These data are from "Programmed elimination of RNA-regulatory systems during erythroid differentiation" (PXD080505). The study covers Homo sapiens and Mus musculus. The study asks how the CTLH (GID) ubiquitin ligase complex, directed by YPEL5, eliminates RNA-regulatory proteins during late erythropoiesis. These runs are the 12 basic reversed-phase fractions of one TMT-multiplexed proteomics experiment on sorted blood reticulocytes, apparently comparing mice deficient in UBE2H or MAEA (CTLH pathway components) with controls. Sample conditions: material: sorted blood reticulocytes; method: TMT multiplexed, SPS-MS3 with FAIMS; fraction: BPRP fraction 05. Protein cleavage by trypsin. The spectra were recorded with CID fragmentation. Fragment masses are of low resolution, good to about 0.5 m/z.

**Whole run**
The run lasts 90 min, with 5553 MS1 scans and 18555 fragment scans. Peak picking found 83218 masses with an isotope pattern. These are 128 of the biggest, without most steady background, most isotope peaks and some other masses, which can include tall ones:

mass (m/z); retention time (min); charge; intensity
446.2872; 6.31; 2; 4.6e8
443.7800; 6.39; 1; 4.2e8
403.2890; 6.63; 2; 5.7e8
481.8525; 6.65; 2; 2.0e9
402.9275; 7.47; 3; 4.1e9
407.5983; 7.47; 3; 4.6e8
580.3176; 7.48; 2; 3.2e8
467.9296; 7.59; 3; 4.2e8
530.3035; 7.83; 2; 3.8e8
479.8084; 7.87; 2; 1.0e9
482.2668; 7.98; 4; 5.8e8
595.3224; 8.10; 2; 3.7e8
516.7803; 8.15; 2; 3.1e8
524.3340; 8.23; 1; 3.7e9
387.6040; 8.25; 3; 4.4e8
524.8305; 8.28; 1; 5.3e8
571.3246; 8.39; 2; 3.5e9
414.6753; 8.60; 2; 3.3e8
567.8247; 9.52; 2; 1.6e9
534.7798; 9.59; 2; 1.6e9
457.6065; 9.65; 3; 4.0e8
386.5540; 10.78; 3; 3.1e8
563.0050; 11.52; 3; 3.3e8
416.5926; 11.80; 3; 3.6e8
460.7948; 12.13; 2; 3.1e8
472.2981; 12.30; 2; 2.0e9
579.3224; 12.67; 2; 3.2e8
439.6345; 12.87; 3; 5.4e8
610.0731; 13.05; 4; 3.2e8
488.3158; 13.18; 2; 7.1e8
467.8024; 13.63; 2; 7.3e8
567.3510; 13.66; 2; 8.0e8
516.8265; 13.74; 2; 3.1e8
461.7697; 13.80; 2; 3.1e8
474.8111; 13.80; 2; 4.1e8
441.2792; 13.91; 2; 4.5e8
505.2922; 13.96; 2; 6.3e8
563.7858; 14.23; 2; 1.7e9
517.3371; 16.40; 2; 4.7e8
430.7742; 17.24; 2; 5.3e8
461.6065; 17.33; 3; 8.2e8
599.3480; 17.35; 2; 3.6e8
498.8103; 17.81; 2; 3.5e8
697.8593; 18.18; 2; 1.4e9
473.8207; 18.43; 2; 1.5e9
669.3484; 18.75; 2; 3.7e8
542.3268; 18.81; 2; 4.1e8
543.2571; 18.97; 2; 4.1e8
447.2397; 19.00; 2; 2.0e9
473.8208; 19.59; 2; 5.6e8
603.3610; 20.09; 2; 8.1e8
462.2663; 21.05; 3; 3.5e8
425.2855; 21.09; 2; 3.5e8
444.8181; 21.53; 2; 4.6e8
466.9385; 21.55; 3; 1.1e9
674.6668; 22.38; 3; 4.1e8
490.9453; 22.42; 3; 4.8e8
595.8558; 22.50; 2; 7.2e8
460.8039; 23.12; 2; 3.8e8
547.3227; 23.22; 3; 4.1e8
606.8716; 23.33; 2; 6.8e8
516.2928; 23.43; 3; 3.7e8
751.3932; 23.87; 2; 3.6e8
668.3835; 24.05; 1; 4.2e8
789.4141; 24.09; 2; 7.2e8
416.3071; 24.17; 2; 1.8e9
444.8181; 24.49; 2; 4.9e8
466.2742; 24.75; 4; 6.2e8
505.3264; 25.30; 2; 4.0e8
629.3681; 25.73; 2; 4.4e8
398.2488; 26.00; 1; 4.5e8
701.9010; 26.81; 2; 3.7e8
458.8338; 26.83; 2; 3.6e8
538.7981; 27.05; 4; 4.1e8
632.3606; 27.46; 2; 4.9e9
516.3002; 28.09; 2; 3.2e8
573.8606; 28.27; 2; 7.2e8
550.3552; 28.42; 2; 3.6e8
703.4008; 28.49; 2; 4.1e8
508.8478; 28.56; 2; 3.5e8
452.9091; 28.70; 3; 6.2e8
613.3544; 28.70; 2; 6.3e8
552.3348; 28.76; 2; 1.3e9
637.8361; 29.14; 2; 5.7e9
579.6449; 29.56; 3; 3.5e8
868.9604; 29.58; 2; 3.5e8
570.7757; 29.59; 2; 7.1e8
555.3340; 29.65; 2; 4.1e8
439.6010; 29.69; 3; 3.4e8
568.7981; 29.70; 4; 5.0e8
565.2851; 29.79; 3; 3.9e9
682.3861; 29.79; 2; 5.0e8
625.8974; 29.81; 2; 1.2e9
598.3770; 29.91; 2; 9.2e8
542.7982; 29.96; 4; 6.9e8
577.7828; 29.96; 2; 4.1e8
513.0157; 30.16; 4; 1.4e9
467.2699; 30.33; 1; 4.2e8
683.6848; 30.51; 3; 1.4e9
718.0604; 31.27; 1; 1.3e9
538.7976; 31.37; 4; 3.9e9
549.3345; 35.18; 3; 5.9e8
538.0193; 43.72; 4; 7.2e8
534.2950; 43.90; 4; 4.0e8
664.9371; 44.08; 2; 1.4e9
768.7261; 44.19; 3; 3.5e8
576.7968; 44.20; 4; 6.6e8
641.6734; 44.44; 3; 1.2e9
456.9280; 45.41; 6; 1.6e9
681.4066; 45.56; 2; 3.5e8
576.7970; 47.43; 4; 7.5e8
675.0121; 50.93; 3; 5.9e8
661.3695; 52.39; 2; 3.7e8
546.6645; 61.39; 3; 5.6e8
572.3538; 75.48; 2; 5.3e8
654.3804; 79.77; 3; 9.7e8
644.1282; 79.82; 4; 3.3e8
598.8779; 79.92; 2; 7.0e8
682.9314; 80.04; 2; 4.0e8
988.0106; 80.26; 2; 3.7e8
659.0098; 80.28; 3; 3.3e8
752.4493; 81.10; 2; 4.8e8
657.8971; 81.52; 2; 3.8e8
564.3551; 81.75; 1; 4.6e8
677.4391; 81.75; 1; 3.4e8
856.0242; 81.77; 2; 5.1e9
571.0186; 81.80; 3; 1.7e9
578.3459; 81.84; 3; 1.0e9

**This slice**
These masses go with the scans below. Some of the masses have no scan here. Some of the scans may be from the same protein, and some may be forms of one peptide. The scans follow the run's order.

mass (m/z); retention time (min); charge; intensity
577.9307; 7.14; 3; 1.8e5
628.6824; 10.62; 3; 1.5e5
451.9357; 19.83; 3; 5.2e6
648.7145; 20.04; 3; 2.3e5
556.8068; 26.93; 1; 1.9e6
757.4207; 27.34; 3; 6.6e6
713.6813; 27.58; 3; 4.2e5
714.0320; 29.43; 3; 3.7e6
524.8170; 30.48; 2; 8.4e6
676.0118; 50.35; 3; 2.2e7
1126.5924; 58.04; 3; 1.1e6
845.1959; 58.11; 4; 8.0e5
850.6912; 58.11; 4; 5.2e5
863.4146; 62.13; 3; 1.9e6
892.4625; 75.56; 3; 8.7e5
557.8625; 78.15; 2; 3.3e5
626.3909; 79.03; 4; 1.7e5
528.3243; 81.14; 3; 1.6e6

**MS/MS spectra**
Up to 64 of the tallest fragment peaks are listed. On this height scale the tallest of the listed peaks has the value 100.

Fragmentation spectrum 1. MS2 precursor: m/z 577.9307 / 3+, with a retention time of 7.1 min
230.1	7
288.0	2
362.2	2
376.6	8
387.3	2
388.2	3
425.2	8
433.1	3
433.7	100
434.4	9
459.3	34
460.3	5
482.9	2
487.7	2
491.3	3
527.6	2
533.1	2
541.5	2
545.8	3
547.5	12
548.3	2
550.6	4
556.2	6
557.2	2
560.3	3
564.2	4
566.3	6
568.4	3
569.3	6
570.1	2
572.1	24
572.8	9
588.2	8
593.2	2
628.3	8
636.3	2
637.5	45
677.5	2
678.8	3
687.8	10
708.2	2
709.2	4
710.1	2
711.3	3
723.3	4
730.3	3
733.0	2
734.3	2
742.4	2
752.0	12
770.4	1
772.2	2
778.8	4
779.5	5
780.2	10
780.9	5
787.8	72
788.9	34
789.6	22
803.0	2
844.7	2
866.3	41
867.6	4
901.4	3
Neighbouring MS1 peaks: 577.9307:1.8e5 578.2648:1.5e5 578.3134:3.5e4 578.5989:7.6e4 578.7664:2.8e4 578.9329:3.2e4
Annotation: 433.7 = y2 +GK(tmt); 844.7 = y5 +NHC(cam); 491.3 = y6 2+ +D(na); 572.8 = y7 2+ +Y; 637.5 = y8 2+ +E; 459.3 = b3 +(tmt)-GGD; 588.2 = b4 +E; 678.8 = b10 2+; 572.1 = parent-H2O 3+; 460.3 = b3 M+1
Plausible peptides:
  (tmt)-GGDEYDNHC(cam)GK(tmt) and a sodium ion in place of a proton (+21.982 Da), position not fixed by the fragments, high
Protein: Cation-dependent mannose-6-phosphate receptor (M6pr, P24668)

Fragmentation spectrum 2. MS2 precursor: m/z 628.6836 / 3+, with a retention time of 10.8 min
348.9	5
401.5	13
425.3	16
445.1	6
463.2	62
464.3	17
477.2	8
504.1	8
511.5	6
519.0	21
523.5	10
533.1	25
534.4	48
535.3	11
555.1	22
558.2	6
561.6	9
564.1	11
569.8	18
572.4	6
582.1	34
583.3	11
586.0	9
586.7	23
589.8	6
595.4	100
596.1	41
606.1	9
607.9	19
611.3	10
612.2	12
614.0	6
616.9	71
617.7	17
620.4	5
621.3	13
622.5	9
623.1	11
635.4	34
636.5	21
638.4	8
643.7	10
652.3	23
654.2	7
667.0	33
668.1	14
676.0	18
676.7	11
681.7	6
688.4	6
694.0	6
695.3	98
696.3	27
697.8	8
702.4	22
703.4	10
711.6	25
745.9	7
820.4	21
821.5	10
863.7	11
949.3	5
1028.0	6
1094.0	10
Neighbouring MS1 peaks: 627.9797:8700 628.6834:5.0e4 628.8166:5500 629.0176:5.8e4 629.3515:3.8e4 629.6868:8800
Annotation: 463.2 = y2 +SK(tmt); 534.4 = y3 +A; 635.4 = y4 +T; 820.4 = y6 +GQ; 595.4 = y10 2+; 652.3 = y11 2+ +L; 582.1 = b3 +(tmt)-NTH; 695.3 = b4 +L; 425.3 = b6 2+ +PG; 676.0 = b11 2+; 667.0 = b11-H2O 2+; 702.4 = b12-H2O 2+; 745.9 = b13-H2O 2+; 711.6 = b12 2+ or y12-H2O 2+; 464.3 = y2 M+1; 535.3 = y3 M+1; 583.3 = b3 M+1; 696.3 = b4 M+1; 821.5 = y6 M+1
Plausible peptides:
  (tmt)-NTHLPGSQGQTASK(tmt), very high
Protein: MICAL-like protein 2 (Micall2, Q3TN34)

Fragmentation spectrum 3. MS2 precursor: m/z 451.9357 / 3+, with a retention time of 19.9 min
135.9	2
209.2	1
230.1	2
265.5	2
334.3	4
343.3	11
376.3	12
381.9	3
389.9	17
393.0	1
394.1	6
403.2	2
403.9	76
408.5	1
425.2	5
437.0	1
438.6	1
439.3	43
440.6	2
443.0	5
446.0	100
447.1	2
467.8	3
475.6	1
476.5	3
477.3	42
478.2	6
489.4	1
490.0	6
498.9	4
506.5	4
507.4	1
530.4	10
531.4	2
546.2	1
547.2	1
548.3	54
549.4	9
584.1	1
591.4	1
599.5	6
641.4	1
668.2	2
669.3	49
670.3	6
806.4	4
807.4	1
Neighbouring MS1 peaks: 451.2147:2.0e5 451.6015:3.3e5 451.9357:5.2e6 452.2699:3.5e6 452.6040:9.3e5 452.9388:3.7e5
Annotation: 376.3 = y1 +K(tmt); 477.3 = y2 +T; 548.3 = y3 +A; 669.3 = b3 +(tmt)-LYY; 806.4 = b4 +H; 403.9 = b4 2+; 439.3 = b5 2+ +A; 490.0 = b6 2+ +T; 530.4 = y3-H2O; 334.3 = y4-H2O 2+; 343.3 = y4 2+ or b1; 446.0 = parent-H2O 3+; 549.4 = y3 M+1; 670.3 = b3 M+1; 807.4 = b4 M+1
Plausible peptides:
  (tmt)-LYYHATK(tmt), very high
Protein: Serine/threonine-protein kinase TBK1 (Tbk1, Q9WUN2)

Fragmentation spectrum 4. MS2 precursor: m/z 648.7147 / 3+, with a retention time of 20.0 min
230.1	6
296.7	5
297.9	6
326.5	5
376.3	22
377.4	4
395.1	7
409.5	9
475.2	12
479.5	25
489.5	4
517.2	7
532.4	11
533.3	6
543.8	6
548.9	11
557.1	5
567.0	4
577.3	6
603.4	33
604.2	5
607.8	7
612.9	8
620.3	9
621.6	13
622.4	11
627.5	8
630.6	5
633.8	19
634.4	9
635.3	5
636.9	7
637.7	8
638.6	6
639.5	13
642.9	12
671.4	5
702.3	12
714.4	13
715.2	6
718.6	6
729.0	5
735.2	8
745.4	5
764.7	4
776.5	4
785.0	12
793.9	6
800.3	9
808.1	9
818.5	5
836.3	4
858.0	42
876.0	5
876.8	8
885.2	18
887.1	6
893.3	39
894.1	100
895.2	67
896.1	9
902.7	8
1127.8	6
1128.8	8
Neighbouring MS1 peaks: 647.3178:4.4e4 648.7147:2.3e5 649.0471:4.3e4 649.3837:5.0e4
Annotation: 376.3 = y1 +K(tmt); 475.2 = y2 +V; 532.4 = y3 +G; 603.4 = y4 +A; 702.3 = y5 +V; 902.7 = y7 +AE; 1127.8 = y9 +PQ; 714.4 = y12 2+ +GSR; 517.2 = b3 +(tmt)-TSV; 409.5 = b6 2+ +GSR; 621.6 = b10 2+; 671.4 = b11 2+ +V; 735.2 = b13 2+ +AG; 785.0 = b14 2+ +V; 800.3 = b6-NH3; 377.4 = y1 M+1; 604.2 = y4 M+1
Plausible peptides:
  (tmt)-TSVGSRPQAEVAGVK(tmt), very high
Protein: MICAL-like protein 2 (Micall2, Q3TN34)

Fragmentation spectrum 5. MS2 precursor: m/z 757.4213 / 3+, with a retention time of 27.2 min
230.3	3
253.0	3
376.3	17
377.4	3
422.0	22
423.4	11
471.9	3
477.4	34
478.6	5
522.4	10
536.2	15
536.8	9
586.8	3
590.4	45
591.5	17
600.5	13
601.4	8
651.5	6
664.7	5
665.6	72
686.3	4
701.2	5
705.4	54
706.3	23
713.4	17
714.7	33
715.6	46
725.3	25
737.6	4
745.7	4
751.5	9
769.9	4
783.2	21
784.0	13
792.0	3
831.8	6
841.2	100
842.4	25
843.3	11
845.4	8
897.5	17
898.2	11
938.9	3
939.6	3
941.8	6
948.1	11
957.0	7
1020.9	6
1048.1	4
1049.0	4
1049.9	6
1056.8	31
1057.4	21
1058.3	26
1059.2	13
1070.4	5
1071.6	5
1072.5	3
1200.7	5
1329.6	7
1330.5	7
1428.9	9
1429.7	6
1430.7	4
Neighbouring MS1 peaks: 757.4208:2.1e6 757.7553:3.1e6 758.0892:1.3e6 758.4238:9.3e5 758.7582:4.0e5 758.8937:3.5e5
Annotation: 376.3 = y1 +K(tmt); 477.4 = y2 +T; 590.4 = y3 +L; 705.4 = y4 +D; 842.4 = y5 +H; 422.0 = y5 2+; 1070.4 = y7 +EV; 600.5 = y8 2+ +E; 713.4 = y10 2+ +PE; 957.0 = y12 2+ +K(tmt)E; 845.4 = b3 +(tmt)-EK(tmt)E; 423.4 = b3 2+; 1200.7 = b6 +PEE; 1329.6 = b7 +E; 665.6 = b7 2+; 1428.9 = b8 +V; 714.7 = b8 2+; 783.2 = b9 2+ +H; 841.2 = b10 2+ +D; 897.5 = b11 2+ +L; 948.1 = b12 2+ +T; 938.9 = b12-H2O 2+; 536.2 = y7 2+ or b5 2+; 751.5 = parent-H2O 3+; 377.4 = y1 M+1; 478.6 = y2 M+1; 591.5 = y3 M+1; 706.3 = y4 M+1; 843.3 = y5 M+1; 1330.5 = b7 M+1; 1429.7 = b8 M+1
Plausible peptides:
  (tmt)-EK(tmt)EPEEEVHDLTK(tmt), very high
Protein: Fermitin family homolog 3 (Fermt3, Q8K1B8)

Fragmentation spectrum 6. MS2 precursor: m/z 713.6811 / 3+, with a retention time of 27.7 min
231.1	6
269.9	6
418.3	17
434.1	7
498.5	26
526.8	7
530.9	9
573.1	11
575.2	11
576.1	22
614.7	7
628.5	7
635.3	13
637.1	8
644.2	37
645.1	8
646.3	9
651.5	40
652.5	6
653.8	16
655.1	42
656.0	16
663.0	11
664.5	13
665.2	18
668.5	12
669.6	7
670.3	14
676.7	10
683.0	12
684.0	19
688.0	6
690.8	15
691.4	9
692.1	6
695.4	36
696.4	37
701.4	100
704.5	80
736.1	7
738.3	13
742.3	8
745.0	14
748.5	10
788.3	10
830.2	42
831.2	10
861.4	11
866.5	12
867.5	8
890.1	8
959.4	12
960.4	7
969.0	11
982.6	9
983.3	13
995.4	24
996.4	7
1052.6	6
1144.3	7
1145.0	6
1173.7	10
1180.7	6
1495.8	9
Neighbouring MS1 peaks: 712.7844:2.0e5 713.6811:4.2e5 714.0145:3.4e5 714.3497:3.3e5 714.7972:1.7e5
Annotation: 418.3 = y3 +GWR; 644.2 = y5 +PE; 830.2 = y7 +EG; 959.4 = y8 +E; 1144.3 = y10 +GQ; 573.1 = y10 2+; 637.1 = y11 2+ +E; 745.0 = y13 2+ +SQ; 651.5 = b5; 738.3 = b6 +S; 866.5 = b7 +Q; 995.4 = b8 +E; 1052.6 = b9 +G; 526.8 = b9 2+; 1180.7 = b10 +Q; 655.1 = b11 2+ +E; 1495.8 = b13 +EG; 748.5 = b13 2+; 861.4 = b15 2+ +PE; 890.1 = b16 2+ +G; 983.3 = b17 2+ +W; 646.3 = b11-H2O 2+; 701.4 = y6 or y12 2+; 645.1 = y5 M+1; 652.5 = b5 M+1; 831.2 = y7 M+1; 867.5 = b7 M+1; 960.4 = y8 M+1; 996.4 = b8 M+1
Plausible peptides:
  (tmt)-GPGPISQEGQEEGPEGWR, very high
Protein: MICAL-like protein 2 (Micall2, Q3TN34)

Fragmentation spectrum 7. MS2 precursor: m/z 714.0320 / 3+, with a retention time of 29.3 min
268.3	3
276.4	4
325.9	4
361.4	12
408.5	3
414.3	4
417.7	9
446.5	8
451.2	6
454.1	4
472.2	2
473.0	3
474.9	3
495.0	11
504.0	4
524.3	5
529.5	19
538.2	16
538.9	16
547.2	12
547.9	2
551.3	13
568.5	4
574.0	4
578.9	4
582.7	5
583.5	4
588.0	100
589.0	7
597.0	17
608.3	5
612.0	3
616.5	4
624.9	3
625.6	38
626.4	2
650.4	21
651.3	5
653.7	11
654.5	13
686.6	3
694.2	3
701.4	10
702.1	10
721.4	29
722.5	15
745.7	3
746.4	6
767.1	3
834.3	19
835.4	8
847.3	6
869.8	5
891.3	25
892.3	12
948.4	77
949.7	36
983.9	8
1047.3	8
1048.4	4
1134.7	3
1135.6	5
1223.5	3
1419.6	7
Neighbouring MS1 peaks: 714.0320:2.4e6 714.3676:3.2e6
Annotation: 608.3 = y4; 834.3 = y6 +PE; 417.7 = y6 2+; 891.3 = y7 +G; 948.4 = y8 +G; 1047.3 = y9 +V; 524.3 = y9 2+; 1419.6 = y13; 745.7 = y14 2+ +A; 414.3 = b2 +(tmt)-AL; 551.3 = b3 +H; 650.4 = b4 +V; 721.4 = b5 +A; 361.4 = b5 2+; 547.2 = b9 2+; 597.0 = b10 2+ +V; 625.6 = b11 2+ +G; 653.7 = b12 2+ +G; 767.1 = b14 2+ +PE; 701.4 = y13-H2O 2+; 538.2 = b9-H2O 2+; 588.0 = b10-H2O 2+; 651.3 = b4 M+1; 722.5 = b5 M+1; 835.4 = y6 M+1; 892.3 = y7 M+1; 1048.4 = y9 M+1
Plausible peptides:
  (tmt)-ALHVAPTSSVGGPEC(cam)C(cam)LR, very high
Protein: Autophagy-related protein 2 homolog A (Atg2a, Q6P4T0)

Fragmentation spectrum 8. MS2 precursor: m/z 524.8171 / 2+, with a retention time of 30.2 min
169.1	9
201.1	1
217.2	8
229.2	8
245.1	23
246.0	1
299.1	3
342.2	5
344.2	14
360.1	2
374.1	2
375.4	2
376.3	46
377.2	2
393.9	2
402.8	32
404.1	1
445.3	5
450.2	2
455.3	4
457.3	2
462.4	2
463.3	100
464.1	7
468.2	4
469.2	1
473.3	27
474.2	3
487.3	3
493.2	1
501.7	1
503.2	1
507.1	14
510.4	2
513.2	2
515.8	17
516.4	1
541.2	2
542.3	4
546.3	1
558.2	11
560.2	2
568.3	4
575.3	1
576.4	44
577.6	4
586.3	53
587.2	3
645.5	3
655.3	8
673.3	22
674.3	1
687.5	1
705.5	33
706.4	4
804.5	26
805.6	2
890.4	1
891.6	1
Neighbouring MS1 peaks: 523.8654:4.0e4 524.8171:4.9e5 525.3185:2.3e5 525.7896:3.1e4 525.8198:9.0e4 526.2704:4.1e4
Annotation: 376.3 = y1 +K(tmt); 463.3 = y2 +S; 576.4 = y3 +L; 705.5 = y4 +E; 804.5 = y5 +V; 402.8 = y5 2+; 468.2 = y6 2+ +M; 245.1 = b2 +LM; 344.2 = b3 +V; 473.3 = b4 +E; 586.3 = b5 +L; 673.3 = b6 +S; 455.3 = b4-H2O; 568.3 = b5-H2O; 655.3 = b6-H2O; 217.2 = a2; 558.2 = a5 or y3-H2O; 515.8 = parent-H2O 2+; 377.2 = y1 M+1; 464.1 = y2 M+1; 474.2 = b4 M+1; 577.6 = y3 M+1; 587.2 = b5 M+1; 674.3 = b6 M+1; 706.4 = y4 M+1; 805.6 = y5 M+1
Plausible peptides:
  LMVELSK(tmt), very high
Protein: T-complex protein 1 subunit epsilon (Cct5, P80316)

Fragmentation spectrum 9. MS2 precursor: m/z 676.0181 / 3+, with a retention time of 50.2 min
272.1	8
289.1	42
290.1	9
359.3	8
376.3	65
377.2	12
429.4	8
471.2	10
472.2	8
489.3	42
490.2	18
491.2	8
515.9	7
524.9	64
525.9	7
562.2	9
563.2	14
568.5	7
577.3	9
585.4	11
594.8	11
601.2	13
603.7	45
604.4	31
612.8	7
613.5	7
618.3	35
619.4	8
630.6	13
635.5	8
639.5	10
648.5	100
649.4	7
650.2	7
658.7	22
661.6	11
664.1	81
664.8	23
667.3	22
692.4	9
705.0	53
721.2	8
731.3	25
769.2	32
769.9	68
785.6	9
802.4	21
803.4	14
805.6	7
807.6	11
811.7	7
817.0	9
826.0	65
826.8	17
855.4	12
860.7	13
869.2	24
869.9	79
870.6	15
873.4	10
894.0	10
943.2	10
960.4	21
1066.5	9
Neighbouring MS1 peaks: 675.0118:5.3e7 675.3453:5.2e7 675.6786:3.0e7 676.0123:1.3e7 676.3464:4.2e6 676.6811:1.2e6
Annotation: 289.1 = y2 +NR; 376.3 = y3 +S; 489.3 = y4 +L; 618.3 = y5 +E; 731.3 = y6 +L; 802.4 = y7 +A; 873.4 = y8 +A; 960.4 = y9 +S; 870.6 = y18 2+; 429.4 = b3 +(tmt)-GAA; 1066.5 = b10; 577.3 = b11 2+ +S; 612.8 = b12 2+ +A; 648.5 = b13 2+ +A; 705.0 = b14 2+ +L; 769.9 = b15 2+ +E; 826.0 = b16 2+ +L; 869.9 = b17 2+ +S; 272.1 = y2-NH3; 471.2 = y4-H2O; 524.9 = b10-H2O 2+; 568.5 = b11-H2O 2+; 603.7 = b12-H2O 2+; 639.5 = b13-H2O 2+; 817.0 = b16-H2O 2+; 601.2 = y5-NH3 or y12-H2O 2+; 377.2 = y3 M+1; 490.2 = y4 M+1; 619.4 = y5 M+1; 803.4 = y7 M+1
Plausible peptides:
  (tmt)-GAASFGSSTASAALELSNR, very high
Protein: Autophagy-related protein 2 homolog A (Atg2a, Q6P4T0)

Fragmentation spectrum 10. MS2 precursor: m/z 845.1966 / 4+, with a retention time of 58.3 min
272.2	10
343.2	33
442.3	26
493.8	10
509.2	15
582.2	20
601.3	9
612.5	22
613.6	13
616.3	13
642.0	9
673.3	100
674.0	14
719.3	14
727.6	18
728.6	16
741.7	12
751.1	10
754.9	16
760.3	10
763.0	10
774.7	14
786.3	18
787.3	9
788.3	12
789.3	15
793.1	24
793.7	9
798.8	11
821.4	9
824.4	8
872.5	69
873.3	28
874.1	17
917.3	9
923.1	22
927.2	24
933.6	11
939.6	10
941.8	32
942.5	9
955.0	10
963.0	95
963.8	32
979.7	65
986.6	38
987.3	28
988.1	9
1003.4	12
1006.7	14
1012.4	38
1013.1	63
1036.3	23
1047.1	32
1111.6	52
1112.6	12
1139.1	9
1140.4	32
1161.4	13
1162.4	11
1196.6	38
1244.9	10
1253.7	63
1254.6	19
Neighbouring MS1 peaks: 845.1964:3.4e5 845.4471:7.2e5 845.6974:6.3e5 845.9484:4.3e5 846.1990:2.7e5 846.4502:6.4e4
Annotation: 272.2 = y2 +PR; 343.2 = y3 +A; 442.3 = y4 +V; 872.5 = y8; 986.6 = y9 +N; 493.8 = y9 2+; 727.6 = y14 2+; 763.0 = y15 2+ +A; 616.3 = b5; 963.0 = b17 2+; 1047.1 = b19 2+ +PA; 1111.6 = b20 2+ +E; 1140.4 = b21 2+ +G; 1196.6 = b22 2+ +L; 1253.7 = b23 2+ +N; 673.3 = b6 or b11 2+; 873.3 = y8 M+1
Plausible peptides:
  (tmt)-AGGSNGGSGNK(tmt)PQGPEAPAEGLNPYGLVAPR, very high
Protein: Fermitin family homolog 3 (Fermt3, Q8K1B8)

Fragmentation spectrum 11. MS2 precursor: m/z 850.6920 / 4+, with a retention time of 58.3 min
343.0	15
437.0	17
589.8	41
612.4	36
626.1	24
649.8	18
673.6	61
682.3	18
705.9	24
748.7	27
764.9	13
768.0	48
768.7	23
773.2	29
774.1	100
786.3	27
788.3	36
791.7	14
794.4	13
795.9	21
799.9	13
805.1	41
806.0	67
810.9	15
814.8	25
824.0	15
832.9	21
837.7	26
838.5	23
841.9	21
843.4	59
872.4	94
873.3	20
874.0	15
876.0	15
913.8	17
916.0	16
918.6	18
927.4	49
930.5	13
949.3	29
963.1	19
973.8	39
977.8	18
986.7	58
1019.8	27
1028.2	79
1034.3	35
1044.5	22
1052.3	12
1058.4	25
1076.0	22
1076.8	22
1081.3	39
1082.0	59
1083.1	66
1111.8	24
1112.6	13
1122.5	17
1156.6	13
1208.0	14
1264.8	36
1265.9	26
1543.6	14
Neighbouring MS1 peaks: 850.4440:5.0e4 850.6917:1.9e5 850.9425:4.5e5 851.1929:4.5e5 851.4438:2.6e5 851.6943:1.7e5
Annotation: no ion series assigned
Plausible peptides: not identified

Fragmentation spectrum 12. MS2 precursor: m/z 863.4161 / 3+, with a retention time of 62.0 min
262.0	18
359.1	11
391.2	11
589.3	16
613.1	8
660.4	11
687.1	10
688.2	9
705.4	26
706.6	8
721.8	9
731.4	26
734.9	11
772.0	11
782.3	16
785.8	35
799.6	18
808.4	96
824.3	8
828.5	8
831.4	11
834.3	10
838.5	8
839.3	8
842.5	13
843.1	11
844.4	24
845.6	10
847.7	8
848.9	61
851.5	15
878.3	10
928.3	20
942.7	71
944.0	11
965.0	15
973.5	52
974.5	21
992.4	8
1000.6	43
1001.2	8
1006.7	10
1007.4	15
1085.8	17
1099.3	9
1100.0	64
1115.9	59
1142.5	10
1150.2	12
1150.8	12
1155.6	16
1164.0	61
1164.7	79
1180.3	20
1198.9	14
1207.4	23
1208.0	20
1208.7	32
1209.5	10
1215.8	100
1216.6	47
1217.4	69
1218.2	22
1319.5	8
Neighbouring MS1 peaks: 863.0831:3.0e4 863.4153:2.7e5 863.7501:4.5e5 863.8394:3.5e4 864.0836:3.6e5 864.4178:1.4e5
Annotation: no ion series assigned
Plausible peptides: no confident match

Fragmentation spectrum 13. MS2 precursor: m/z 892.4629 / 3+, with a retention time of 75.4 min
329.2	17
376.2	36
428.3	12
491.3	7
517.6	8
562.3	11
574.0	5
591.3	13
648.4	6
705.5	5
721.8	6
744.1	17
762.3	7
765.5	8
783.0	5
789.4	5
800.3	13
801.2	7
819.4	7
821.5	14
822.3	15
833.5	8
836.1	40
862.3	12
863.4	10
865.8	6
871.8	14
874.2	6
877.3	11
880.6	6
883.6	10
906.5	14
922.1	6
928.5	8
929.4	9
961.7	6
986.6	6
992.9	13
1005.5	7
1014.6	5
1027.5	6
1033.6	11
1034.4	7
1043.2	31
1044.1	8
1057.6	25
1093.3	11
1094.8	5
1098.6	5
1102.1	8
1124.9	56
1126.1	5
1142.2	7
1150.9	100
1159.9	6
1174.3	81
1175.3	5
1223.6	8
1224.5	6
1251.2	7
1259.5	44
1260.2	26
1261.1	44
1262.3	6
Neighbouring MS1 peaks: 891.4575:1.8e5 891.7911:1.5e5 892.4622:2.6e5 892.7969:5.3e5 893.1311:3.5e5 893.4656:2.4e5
Annotation: 376.2 = y1 +K(tmt); 491.3 = y2 +D; 562.3 = y3 +A; 928.5 = y6 +SQE(na); 1027.5 = y7 +V; 1098.6 = y8 +A; 721.8 = y11 2+ +C(cam)AL; 765.5 = y12 2+ +S; 822.3 = y13 2+ +I; 922.1 = y15 2+ +AE; 1014.6 = y18 2+ +GGA; 1043.2 = y19 2+ +G; 1124.9 = y20 2+ +Y; 1174.3 = y21 2+ +V; 329.2 = b1 +(tmt)-V; 428.3 = b2 +V; 591.3 = b3 +Y; 648.4 = b4 +G; 705.5 = b5 +G; 762.3 = b6 +G; 833.5 = b7 +A; 1033.6 = b9 +AE; 789.4 = b14 2+; 1057.6 = b19 2+; 1093.3 = b20 2+ +A; 1150.9 = b21 2+ +D; 1034.4 = b9 M+1
Plausible peptides:
  (tmt)-VVYGGGAAEISC(cam)ALAVSQEADK(tmt) and a sodium ion in place of a proton (+21.982 Da), position not fixed by the fragments, high
Protein: T-complex protein 1 subunit epsilon (Cct5, P80316)

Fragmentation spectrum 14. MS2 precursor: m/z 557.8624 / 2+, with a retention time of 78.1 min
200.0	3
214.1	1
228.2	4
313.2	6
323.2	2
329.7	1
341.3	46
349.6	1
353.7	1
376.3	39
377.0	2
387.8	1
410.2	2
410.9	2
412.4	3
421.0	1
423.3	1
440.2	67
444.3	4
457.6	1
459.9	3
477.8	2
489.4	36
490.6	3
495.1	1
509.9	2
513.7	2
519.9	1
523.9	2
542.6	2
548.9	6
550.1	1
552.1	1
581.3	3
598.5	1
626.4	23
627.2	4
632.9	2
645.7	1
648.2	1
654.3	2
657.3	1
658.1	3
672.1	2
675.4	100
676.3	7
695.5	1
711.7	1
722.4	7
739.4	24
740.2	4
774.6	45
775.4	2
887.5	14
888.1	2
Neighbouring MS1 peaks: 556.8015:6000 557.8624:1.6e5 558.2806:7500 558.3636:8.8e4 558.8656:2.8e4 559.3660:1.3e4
Annotation: 376.3 = y1 +K(tmt); 489.4 = y2 +I; 675.4 = y3 +W; 774.6 = y4 +V; 887.5 = y5 +L; 444.3 = y5 2+; 228.2 = b2 +NL; 341.3 = b3 +L; 440.2 = b4 +V; 626.4 = b5 +W; 739.4 = b6 +I; 722.4 = b6-NH3; 313.2 = a3; 548.9 = parent-H2O 2+; 490.6 = y2 M+1; 627.2 = b5 M+1; 676.3 = y3 M+1; 740.2 = b6 M+1; 775.4 = y4 M+1
Plausible peptides:
  NLLVWIK(tmt), very high
Protein: Ubiquitin-related modifier 1 (Urm1, Q9D2P4)

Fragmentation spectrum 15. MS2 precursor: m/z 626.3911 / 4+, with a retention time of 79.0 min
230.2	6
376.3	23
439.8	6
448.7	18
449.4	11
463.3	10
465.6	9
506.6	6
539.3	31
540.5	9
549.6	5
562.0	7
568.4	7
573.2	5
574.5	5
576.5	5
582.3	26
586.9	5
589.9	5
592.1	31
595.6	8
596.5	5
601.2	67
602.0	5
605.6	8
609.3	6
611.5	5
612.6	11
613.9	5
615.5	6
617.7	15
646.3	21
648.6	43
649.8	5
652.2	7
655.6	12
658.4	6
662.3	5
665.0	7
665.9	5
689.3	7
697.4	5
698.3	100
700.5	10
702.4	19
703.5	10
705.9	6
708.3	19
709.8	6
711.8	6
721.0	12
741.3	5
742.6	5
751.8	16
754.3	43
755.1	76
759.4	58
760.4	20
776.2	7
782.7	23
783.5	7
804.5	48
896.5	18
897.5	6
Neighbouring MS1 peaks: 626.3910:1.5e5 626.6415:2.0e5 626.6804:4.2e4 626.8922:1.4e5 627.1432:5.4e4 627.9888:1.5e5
Annotation: 376.3 = y1 +K(tmt); 539.3 = y2 +Y; 702.4 = y3 +Y; 759.4 = y4 +G; 896.5 = y5 +H; 448.7 = y5 2+; 721.0 = y15 3+; 700.5 = b2 +(tmt)-LK(tmt); 592.1 = b7 2+; 648.6 = b8 2+ +I; 698.3 = b9 2+ +V; 754.3 = b10 2+ +L; 804.5 = b11 2+ +V; 582.3 = b12 3+ +H; 601.2 = b13 3+ +G; 655.6 = b14 3+ +Y; 703.5 = y3 M+1; 760.4 = y4 M+1; 897.5 = y5 M+1
Plausible peptides:
  (tmt)-LK(tmt)PTNLGIVLVHGYYK(tmt), very high
Protein: DNA topoisomerase 3-beta-1 (Top3b, Q9Z321)

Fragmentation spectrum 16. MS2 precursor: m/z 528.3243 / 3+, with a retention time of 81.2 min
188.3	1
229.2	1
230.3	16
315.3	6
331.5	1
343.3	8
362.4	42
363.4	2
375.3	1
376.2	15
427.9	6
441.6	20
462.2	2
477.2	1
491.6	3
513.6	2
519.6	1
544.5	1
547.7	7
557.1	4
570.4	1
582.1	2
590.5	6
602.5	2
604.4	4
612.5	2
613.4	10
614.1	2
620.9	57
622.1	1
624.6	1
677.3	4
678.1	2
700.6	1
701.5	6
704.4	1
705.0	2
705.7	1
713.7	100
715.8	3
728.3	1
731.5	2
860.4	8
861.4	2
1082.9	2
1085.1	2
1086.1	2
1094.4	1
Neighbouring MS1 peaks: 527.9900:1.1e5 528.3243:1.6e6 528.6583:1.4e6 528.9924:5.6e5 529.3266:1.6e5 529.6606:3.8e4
Annotation: 376.2 = y1 +K(tmt); 701.5 = y4 +VLL; 620.9 = y9 2+; 343.3 = b1 +(tmt)-L; 731.5 = b5; 441.6 = b6 2+ +E(na); 547.7 = b8 2+ +VL; 604.4 = b9 2+ +L; 315.3 = a1
Plausible peptides:
  (tmt)-LPGYAEVLLK(tmt) + a sodium ion in place of a proton (+21.982 Da) (site open), high
Protein: Dual E2 ubiquitin-conjugating enzyme/E3 ubiquitin-protein ligase BIRC6 (Birc6, O88738)

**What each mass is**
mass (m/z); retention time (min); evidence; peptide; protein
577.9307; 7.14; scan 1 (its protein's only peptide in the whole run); (tmt)-GGDEYDNHC(cam)GK(tmt) plus a sodium ion in place of a proton (+21.982 Da), site not determined; M6pr (rests on one peptide)
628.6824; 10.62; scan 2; (tmt)-NTHLPGSQGQTASK(tmt); Micall2
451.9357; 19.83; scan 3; (tmt)-LYYHATK(tmt); Tbk1
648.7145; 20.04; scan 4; (tmt)-TSVGSRPQAEVAGVK(tmt); Micall2
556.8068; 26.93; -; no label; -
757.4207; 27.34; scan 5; (tmt)-EK(tmt)EPEEEVHDLTK(tmt); Fermt3
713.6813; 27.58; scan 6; (tmt)-GPGPISQEGQEEGPEGWR; Micall2
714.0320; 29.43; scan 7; (tmt)-ALHVAPTSSVGGPEC(cam)C(cam)LR; Atg2a
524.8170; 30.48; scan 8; LMVELSK(tmt); Cct5
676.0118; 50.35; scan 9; (tmt)-GAASFGSSTASAALELSNR; Atg2a
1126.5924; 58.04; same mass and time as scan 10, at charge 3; (tmt)-AGGSNGGSGNK(tmt)PQGPEAPAEGLNPYGLVAPR; Fermt3
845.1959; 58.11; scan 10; (tmt)-AGGSNGGSGNK(tmt)PQGPEAPAEGLNPYGLVAPR; Fermt3
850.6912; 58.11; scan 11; no label; -
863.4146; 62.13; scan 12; no label; -
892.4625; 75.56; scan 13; (tmt)-VVYGGGAAEISC(cam)ALAVSQEADK(tmt) plus a sodium ion in place of a proton (+21.982 Da), site not determined; Cct5
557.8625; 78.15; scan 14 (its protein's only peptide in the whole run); NLLVWIK(tmt); Urm1 (rests on one peptide)
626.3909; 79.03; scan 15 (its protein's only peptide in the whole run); (tmt)-LK(tmt)PTNLGIVLVHGYYK(tmt); Top3b (rests on one peptide)
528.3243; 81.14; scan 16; (tmt)-LPGYAEVLLK(tmt) + a sodium ion in place of a proton (+21.982 Da) (site open); Birc6

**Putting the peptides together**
- Scans 2, 4 and 6: 3 peptides of MICAL-like protein 2 (Micall2, Q3TN34). These scans cover residues 377-390 and 665-697 of its 1009 residues.
- Scans 5 and 10: 2 peptides of Fermitin family homolog 3 (Fermt3, Q8K1B8). These scans cover residues 154-166 and 478-508 of its 665 residues.
- Scans 7 and 9: 2 peptides of Autophagy-related protein 2 homolog A (Atg2a, Q6P4T0). These scans cover residues 1540-1557 and 1761-1779 of its 1914 residues.
- Scans 8 and 13: 2 peptides of T-complex protein 1 subunit epsilon (Cct5, P80316). These scans cover residues 90-96 and 418-439 of its 541 residues.